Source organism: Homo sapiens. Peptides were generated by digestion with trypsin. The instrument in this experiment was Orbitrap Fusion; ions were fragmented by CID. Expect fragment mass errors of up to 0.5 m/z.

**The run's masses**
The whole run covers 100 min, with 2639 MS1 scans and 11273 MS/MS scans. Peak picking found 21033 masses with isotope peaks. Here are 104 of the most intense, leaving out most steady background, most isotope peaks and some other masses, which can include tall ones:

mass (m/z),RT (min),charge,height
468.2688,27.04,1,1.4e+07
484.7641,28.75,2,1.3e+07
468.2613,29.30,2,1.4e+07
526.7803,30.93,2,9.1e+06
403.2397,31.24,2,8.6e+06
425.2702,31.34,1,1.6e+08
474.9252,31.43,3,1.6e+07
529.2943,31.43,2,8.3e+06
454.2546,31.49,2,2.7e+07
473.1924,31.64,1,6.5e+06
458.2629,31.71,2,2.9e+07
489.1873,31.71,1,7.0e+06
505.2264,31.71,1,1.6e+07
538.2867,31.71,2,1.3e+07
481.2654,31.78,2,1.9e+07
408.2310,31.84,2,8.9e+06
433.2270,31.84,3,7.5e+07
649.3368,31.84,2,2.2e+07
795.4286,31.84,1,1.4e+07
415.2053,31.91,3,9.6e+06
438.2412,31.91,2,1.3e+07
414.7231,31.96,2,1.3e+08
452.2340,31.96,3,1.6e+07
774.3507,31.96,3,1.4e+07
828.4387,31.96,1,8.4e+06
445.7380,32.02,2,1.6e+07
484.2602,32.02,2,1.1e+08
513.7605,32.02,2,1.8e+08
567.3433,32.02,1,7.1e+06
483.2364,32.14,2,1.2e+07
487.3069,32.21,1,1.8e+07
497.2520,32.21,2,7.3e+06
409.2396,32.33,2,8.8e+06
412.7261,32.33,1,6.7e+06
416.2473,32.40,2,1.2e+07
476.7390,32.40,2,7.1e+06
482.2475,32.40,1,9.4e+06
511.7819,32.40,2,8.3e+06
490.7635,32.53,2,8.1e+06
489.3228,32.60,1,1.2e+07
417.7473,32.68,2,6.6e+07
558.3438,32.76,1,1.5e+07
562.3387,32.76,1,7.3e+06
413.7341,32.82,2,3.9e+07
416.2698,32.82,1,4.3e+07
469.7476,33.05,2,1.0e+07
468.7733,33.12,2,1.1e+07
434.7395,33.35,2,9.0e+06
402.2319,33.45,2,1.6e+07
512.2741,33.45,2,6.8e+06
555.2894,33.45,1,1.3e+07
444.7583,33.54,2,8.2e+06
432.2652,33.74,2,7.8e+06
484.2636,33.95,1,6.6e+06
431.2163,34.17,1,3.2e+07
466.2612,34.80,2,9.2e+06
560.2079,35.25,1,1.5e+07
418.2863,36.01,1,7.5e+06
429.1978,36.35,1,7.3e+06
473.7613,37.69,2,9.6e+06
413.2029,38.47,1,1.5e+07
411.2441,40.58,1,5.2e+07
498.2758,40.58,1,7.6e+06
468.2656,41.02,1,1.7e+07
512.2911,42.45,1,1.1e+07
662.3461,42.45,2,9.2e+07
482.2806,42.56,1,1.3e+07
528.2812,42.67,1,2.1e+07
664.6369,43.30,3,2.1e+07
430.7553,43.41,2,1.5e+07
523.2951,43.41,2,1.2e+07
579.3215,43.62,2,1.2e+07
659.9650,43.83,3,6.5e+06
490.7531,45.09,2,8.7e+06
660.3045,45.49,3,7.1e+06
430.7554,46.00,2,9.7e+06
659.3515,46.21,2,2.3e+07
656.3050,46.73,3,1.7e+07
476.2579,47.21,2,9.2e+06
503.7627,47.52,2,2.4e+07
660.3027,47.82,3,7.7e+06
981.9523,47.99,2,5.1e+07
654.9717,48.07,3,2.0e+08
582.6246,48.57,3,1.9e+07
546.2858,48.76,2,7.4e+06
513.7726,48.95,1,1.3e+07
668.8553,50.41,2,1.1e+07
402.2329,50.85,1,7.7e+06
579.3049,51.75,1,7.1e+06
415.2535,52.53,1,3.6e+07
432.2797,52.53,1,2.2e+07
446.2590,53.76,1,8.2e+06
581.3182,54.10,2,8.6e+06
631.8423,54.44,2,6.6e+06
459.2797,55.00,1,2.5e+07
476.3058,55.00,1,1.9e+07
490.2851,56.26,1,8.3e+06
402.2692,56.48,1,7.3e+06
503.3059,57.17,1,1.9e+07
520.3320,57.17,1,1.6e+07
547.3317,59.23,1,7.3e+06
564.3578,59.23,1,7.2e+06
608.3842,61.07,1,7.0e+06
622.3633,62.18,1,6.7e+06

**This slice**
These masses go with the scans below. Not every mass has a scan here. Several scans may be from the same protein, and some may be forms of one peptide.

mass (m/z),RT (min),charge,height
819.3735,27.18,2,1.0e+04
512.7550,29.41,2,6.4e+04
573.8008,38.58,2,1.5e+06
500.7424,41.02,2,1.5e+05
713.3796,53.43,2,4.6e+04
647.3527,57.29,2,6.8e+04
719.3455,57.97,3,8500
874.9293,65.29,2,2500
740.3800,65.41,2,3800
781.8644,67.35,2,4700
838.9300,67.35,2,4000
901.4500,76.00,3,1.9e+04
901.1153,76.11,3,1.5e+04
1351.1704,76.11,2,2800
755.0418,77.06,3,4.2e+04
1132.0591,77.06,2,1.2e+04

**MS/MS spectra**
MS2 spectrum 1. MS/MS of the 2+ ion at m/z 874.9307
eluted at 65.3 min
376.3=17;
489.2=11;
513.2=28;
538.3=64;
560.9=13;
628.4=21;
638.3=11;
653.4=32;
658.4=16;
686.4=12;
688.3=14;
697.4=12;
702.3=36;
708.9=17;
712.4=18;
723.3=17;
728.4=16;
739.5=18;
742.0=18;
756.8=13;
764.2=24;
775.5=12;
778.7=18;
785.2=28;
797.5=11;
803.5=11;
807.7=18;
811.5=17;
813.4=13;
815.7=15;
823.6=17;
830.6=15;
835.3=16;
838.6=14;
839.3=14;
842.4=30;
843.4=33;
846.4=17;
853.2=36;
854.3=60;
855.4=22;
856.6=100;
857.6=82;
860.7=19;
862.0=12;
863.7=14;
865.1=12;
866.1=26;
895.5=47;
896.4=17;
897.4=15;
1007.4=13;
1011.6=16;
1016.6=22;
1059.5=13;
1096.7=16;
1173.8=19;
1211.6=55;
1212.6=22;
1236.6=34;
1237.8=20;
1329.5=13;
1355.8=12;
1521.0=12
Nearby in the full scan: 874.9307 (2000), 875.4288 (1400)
Candidates:
1. [TMT6plex]-GPEPEDLEDLYSR [low]
Fragment ions: y4 538.3 | y5 653.4 | y7 895.5 | y10 1236.6 | b3 513.2 | b5 739.5 | b6 854.3 | b8 1096.7 | b9 1211.6 | precursor-H2O++ 866.1 | b6 13C 855.4 | y7 13C 896.4 | b9 13C 1212.6

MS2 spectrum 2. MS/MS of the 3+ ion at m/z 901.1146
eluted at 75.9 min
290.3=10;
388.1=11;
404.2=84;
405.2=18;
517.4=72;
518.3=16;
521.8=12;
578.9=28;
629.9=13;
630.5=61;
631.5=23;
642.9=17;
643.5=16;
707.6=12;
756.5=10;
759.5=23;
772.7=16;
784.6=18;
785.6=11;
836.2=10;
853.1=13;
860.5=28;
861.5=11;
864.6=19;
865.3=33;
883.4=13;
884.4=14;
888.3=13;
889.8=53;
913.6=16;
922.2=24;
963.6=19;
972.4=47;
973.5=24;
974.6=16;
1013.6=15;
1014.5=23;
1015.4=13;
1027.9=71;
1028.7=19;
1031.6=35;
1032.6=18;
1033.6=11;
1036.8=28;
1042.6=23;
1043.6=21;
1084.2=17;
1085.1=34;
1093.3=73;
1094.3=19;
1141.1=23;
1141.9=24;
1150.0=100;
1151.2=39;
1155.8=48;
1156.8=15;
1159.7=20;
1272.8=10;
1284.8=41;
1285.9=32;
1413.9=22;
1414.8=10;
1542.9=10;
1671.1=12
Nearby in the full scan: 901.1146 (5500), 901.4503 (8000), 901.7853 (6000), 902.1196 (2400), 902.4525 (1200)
Candidates:
1. [TMT6plex]-IAQLEEELEEEQGNTELINDR [high]
Fragment ions: y2 290.3 | y3 404.2 | y4 517.4 | y5 630.5 | y6 759.5 | y7 860.5 | y9 1031.6 | y10 1159.7 | b5 784.6 | b6 913.6 | b7 1042.6 | b8 1155.8 | b9 1284.8 | b10 1413.9 | b10++ 707.6 | b11 1542.9 | b12++ 836.2 | b13++ 864.6 | b15++ 972.4 | b16++ 1036.8 | b17++ 1093.3 | b18++ 1150.0 | y9-H2O 1013.6 | b16-H2O++ 1027.9 | b17-H2O++ 1084.2 | y3 13C 405.2 | y4 13C 518.3 | y5 13C 631.5 | b5 13C 785.6 | y7 13C 861.5 | y9 13C 1032.6 | b8 13C 1156.8 | b9 13C 1285.9 | b10 13C 1414.8

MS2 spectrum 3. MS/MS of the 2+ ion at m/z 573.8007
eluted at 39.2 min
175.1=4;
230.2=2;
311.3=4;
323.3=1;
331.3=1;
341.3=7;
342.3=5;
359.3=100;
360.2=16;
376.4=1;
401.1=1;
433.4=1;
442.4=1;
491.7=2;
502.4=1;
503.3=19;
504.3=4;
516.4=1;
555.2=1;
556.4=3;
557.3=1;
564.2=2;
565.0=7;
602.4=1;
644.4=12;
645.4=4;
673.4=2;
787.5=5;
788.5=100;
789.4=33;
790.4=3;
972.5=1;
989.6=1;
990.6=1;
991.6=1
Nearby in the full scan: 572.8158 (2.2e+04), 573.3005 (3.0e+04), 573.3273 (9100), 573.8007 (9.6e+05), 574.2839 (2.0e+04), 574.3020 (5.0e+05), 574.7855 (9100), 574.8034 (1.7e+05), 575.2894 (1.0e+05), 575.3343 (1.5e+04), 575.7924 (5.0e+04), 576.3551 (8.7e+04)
Candidates:
1. [TMT6plex]-ENSEVSPR [very low]
Fragment ions: y1 175.1 | y7 788.5 | b7 972.5 | y3-H2O 341.3 | y3 or b1 359.3 | precursor-H2O++ 565.0 | y7 13C 789.4

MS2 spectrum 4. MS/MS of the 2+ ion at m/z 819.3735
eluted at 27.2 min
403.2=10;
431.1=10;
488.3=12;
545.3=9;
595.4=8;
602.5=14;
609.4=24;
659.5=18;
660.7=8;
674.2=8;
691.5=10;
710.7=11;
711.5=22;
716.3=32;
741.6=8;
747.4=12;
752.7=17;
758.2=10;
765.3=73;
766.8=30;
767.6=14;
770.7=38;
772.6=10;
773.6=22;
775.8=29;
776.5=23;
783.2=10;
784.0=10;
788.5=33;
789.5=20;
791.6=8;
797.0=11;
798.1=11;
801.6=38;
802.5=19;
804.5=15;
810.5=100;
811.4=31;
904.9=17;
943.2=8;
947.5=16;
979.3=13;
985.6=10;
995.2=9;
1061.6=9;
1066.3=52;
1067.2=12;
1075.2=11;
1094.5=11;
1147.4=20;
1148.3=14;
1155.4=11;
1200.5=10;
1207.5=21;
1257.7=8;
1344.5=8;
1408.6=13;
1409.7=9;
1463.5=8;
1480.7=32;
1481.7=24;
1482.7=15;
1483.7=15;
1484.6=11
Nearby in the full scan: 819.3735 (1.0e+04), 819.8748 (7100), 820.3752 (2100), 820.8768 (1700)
Candidates:
1. [TMT6plex]-GGSGGGGGGSSGGRGSGGGS [high]
Fragment ions: y9 691.5 | y13 979.3 | y17 1207.5 | b3 431.1 | b4 488.3 | b5 545.3 | b6 602.5 | b7 659.5 | b8 716.3 | b9 773.6 | b11 947.5 | b13 1061.6 | y9-NH3 674.2 | b14-NH3 1200.5 | b15-NH3 1257.7 | b16-NH3 1344.5 | a3 or y6-H2O 403.2 | precursor-H2O++ 810.5

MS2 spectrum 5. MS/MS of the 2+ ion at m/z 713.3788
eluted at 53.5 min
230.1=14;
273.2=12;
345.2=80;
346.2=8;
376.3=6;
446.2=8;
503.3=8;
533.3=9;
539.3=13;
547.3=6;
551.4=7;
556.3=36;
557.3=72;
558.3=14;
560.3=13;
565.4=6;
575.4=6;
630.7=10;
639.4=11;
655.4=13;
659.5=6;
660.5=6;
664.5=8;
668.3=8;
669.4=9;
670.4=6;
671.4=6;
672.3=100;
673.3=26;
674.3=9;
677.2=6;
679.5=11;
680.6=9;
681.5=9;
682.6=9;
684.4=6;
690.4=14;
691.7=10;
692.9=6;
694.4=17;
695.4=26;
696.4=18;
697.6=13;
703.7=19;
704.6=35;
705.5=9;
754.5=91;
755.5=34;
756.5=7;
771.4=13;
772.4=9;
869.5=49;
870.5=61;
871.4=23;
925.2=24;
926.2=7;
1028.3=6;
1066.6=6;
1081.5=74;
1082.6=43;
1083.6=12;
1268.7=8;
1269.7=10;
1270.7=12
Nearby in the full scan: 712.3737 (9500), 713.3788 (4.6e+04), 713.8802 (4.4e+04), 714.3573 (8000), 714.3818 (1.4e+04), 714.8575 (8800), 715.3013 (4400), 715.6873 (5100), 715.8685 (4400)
Candidates:
1. [TMT6plex]-DPDDVVPVGQR [high]
Fragment ions: y5 556.3 | y6 655.4 | y7 754.5 | y8 869.5 | y10 1081.5 | b1 345.2 | b3 557.3 | b4 672.3 | b5 771.4 | b6 870.5 | b8 1066.6 | b3-H2O or y5-NH3 539.3 | precursor-H2O++ 704.6 | b3 13C 558.3 | b4 13C 673.3 | y7 13C 755.5 | b6 13C 871.4 | y10 13C 1082.6

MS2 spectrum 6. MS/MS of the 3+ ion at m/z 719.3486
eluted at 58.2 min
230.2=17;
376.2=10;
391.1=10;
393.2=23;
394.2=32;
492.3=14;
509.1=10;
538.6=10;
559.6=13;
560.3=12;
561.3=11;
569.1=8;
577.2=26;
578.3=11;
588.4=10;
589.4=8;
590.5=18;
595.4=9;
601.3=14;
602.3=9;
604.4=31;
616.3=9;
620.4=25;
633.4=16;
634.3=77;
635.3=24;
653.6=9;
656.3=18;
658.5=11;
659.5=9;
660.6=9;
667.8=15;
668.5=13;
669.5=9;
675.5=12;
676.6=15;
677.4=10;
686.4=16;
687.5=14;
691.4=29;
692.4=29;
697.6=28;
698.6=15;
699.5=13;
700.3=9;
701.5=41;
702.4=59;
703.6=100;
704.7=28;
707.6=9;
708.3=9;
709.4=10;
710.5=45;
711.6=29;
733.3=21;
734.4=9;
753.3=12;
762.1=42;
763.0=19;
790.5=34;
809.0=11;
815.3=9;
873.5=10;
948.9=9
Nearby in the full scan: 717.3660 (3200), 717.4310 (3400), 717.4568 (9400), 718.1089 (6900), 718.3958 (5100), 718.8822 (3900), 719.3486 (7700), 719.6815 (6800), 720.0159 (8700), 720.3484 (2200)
Candidates: unknown

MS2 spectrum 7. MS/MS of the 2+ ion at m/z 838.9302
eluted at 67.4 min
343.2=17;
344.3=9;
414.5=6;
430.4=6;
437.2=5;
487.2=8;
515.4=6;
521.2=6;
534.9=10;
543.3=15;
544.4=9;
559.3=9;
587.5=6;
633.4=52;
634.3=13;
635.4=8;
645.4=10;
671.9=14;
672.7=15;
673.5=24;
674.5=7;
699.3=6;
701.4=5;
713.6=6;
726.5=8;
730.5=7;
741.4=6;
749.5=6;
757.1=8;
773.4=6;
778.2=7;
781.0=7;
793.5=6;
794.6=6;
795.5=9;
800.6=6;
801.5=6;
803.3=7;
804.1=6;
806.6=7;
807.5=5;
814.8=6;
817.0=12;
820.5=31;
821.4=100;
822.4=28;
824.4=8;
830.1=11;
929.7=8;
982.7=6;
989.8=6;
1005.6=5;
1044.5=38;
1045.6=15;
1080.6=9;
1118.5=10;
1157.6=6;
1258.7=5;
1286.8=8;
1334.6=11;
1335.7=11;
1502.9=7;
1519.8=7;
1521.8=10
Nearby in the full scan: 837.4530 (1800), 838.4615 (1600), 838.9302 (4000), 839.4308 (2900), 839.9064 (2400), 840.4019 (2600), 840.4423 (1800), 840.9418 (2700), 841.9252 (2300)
Candidates:
1. [TMT6plex]-ISELQEDLESER [high]
Fragment ions: y5 633.4 | y9 1118.5 | y11 1334.6 | b1 343.2 | b3 559.3 | b7 1044.5 | b8 1157.6 | b11 1502.9 | a9 1258.7 | precursor-H2O++ 830.1 | y5 13C 634.3 | b7 13C 1045.6 | y11 13C 1335.7

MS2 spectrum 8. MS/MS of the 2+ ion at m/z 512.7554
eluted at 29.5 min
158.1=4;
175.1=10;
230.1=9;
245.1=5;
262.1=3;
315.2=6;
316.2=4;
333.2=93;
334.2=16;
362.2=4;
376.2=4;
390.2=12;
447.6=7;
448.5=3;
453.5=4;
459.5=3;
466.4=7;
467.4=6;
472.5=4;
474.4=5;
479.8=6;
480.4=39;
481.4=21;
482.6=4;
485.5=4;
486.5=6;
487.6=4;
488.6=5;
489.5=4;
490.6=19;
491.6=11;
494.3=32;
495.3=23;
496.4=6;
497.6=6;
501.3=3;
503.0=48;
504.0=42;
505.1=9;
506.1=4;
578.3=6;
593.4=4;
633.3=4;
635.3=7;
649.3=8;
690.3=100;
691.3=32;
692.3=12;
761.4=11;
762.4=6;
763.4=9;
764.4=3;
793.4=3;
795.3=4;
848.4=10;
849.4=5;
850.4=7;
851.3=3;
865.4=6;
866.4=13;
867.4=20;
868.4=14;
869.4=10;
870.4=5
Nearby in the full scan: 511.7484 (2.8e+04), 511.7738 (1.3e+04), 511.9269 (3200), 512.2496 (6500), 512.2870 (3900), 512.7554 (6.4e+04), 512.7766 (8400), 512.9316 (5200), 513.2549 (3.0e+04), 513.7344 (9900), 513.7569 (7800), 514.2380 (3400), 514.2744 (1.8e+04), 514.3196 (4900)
Candidates:
1. [TMT6plex]-C[Carbamidomethyl]STANSR [fairly high]
Fragment ions: y1 175.1 | y2 262.1 | y3 376.2 | y6 635.3 | b1 390.2 | b3 578.3 | b4 649.3 | b5 763.4 | b6 850.4 | y1-NH3 158.1 | y2-NH3 245.1 | a1 362.2 | b5 13C 764.4 | b6 13C 851.3

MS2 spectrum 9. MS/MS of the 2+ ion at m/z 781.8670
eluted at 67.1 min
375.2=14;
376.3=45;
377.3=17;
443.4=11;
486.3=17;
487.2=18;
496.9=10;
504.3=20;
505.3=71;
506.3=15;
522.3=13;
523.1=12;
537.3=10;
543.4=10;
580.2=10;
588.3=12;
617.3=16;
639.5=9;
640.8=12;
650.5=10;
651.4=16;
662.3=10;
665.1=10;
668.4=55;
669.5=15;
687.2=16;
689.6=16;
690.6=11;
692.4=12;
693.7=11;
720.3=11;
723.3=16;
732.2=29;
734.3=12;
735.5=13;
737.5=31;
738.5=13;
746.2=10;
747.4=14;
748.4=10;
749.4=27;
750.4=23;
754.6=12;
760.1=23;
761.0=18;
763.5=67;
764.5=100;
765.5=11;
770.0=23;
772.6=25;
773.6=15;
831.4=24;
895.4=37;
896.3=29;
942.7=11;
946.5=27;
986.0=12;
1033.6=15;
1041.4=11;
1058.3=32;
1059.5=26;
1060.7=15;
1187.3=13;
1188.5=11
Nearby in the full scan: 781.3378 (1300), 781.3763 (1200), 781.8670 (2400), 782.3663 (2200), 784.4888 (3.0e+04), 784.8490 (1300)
Candidates:
1. [Acetyl]-MNSELDYYEK[TMT6plex] [high]
Fragment ions: y1 376.3 | y2 505.3 | y3 668.4 | y4 831.4 | y5 946.5 | b3 375.2 | b4 504.3 | b5 617.3 | b6 732.2 | b7 895.4 | b8 1058.3 | b4-NH3 487.2 | b8-NH3 1041.4 | y2 13C 506.3 | y3 13C 669.5

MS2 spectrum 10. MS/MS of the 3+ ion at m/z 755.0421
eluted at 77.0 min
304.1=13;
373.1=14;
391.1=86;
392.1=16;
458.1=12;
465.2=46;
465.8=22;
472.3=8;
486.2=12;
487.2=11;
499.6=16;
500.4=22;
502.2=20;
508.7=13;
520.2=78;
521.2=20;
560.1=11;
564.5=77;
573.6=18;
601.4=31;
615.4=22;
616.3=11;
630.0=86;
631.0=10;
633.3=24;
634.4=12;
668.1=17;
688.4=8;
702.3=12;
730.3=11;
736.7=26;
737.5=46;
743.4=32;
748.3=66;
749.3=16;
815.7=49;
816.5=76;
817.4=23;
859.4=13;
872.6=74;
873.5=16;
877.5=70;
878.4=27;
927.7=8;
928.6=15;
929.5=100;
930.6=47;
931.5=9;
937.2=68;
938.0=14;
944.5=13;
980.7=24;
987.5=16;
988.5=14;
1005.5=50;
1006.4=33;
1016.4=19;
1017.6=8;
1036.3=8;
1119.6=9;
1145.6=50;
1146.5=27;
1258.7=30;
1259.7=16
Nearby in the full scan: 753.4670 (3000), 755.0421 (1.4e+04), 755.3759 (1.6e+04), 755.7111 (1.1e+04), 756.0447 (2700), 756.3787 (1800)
Relative to scan 7, the neutral mass is about 586.26 Da heavier. The peaks in common include that scan's y5. Shifted by that mass: that scan's b1 to 929.5 (b6 here), b3 to 1145.6 (b8 here).
Candidates:
1. [TMT6plex]-ELESQISELQEDLESER [high]
Fragment ions: y2 304.1 | y3 391.1 | y4 520.2 | y5 633.3 | y6 748.3 | y7 877.5 | y8 1005.5 | y9++ 560.1 | y11++ 668.1 | b2 472.3 | b3 601.4 | b4 688.4 | b5 816.5 | b6 929.5 | b7 1016.4 | b8 1145.6 | b8++ 573.6 | b9 1258.7 | b9++ 630.0 | b12++ 815.7 | b13++ 872.6 | b14++ 937.2 | b15++ 980.7 | y4-H2O 502.2 | y7-H2O 859.4 | y8-H2O 987.5 | b8-H2O++ 564.5 | b16-H2O++ 1036.3 | y5-H2O or y10-H2O++ 615.4 | y3 13C 392.1 | y4 13C 521.2 | y5 13C 634.4 | y6 13C 749.3 | b5 13C 817.4 | y7 13C 878.4 | b6 13C 930.6 | y8 13C 1006.4 | b7 13C 1017.6 | b8 13C 1146.5 | b9 13C 1259.7

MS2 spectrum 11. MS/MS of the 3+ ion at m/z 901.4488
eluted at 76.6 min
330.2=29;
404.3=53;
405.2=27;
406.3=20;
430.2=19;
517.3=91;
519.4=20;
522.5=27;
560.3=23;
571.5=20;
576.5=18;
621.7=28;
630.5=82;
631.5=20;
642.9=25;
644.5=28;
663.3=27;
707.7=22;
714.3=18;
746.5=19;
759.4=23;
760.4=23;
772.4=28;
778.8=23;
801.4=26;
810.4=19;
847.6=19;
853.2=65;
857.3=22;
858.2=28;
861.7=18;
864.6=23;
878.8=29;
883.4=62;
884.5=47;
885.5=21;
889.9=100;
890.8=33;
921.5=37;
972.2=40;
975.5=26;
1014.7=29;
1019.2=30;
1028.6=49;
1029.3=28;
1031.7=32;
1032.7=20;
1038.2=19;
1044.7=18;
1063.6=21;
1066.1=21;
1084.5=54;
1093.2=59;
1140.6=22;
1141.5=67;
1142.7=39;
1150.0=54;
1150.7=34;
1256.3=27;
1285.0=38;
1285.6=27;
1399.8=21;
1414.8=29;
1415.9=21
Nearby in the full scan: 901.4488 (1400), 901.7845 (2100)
Candidates:
1. [TMT6plex]-IAQLEEELEEEQGNTELINDR isolated at M+1 [medium]
Fragment ions: y3 404.3 | y4 517.3 | y5 630.5 | y6 759.4 | y9 1031.7 | b9 1285.0 | b10++ 707.7 | b13++ 864.6 | b14++ 921.5 | b15++ 972.2 | b17++ 1093.2 | b18++ 1150.0 | y5 13C 631.5 | y9 13C 1032.7

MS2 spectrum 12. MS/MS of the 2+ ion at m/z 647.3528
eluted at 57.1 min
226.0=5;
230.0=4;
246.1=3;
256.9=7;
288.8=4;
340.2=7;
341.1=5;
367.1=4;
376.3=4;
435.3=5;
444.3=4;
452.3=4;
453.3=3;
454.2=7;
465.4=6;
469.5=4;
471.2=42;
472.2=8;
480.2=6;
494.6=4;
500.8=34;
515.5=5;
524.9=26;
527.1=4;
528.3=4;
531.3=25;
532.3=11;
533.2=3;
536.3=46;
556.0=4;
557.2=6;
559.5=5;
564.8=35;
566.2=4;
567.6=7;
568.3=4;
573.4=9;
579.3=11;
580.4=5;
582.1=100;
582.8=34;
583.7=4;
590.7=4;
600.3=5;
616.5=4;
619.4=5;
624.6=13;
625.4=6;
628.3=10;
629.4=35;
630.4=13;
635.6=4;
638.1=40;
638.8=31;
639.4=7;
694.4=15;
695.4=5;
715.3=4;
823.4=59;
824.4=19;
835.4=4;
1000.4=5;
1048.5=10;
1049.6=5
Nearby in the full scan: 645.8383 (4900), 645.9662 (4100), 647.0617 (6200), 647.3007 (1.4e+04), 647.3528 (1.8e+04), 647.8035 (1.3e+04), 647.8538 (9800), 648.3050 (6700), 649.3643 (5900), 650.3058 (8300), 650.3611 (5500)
Candidates:
1. [TMT6plex]-HLVDEPQNL [high]
Fragment ions: y2 246.1 | y4 471.2 | y5 600.3 | y6 715.3 | b1 367.1 | b2 480.2 | b3 579.3 | b4 694.4 | b5 823.4 | b7 1048.5 | b7++ 524.9 | b8++ 582.1 | y4-NH3 454.2 | a2 452.3 | precursor-H2O++ 638.1 | y4 13C 472.2 | b3 13C 580.4 | b4 13C 695.4 | b5 13C 824.4 | b7 13C 1049.6

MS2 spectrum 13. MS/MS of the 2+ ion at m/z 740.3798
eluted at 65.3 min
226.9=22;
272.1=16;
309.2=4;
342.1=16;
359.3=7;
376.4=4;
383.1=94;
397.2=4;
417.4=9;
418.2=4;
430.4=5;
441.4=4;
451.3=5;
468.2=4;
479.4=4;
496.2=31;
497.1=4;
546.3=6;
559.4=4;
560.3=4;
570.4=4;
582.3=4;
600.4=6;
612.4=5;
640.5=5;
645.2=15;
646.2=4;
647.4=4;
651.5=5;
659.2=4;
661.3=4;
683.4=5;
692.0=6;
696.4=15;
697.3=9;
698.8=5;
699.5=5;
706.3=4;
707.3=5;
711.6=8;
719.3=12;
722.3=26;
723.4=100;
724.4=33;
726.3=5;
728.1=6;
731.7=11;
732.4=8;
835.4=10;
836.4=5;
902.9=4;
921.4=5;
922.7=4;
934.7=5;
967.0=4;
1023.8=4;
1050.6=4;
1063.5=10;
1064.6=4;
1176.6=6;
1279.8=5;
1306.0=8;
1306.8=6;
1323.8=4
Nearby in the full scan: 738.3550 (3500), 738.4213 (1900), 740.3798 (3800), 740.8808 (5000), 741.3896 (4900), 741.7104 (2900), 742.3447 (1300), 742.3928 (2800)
Candidates:
1. [TMT6plex]-AEEFEVELER [fairly high]
Fragment ions: y3 417.4 | y4 546.3 | y5 645.2 | y7 921.4 | y8 1050.6 | b2 430.4 | b3 559.4 | b4 706.3 | b5 835.4 | b6 934.7 | b7 1063.5 | b8 1176.6 | b9 1306.0 | precursor-H2O++ 731.7 | y5 13C 646.2 | b5 13C 836.4 | b7 13C 1064.6 | b9 13C 1306.8

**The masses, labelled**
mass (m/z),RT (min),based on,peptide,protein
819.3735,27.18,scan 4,[TMT6plex]-GGSGGGGGGSSGGRGSGGGS,"KRT1 (or a close relative), a contaminant"
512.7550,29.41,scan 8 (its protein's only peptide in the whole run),[TMT6plex]-C[Carbamidomethyl]STANSR,USP24 (rests on one peptide)
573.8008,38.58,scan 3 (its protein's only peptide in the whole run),[TMT6plex]-ENSEVSPR (only a guess),"ITPR3, if the peptide is right (rests on one peptide)"
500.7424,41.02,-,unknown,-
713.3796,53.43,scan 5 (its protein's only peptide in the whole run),[TMT6plex]-DPDDVVPVGQR,ITM2B (rests on one peptide)
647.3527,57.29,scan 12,[TMT6plex]-HLVDEPQNL,"ALB of Bos taurus, a contaminant"
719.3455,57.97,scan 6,unknown,-
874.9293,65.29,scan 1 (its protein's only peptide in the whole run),[TMT6plex]-GPEPEDLEDLYSR (only a guess),"PSMC4, if the peptide is right (rests on one peptide)"
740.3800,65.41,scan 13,[TMT6plex]-AEEFEVELER,PC
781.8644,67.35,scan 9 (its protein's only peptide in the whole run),[Acetyl]-MNSELDYYEK[TMT6plex],SULT1E1 (rests on one peptide)
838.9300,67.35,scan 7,[TMT6plex]-ISELQEDLESER,MYH9
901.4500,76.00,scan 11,[TMT6plex]-IAQLEEELEEEQGNTELINDR isolated at M+1 (uncertain),"MYH9, if the peptide is right"
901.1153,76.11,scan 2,[TMT6plex]-IAQLEEELEEEQGNTELINDR,MYH9
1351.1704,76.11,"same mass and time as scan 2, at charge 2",[TMT6plex]-IAQLEEELEEEQGNTELINDR,MYH9
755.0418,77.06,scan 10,[TMT6plex]-ELESQISELQEDLESER,MYH9
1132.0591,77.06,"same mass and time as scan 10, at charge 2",[TMT6plex]-ELESQISELQEDLESER,MYH9

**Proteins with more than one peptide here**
- Scans 2, 7 and 10: 3 peptides of Myosin-9 (MYH9, P35579). These scans cover residues 1108-1124 and 1731-1751 of its 1960 residues. Scan 11 may belong here too.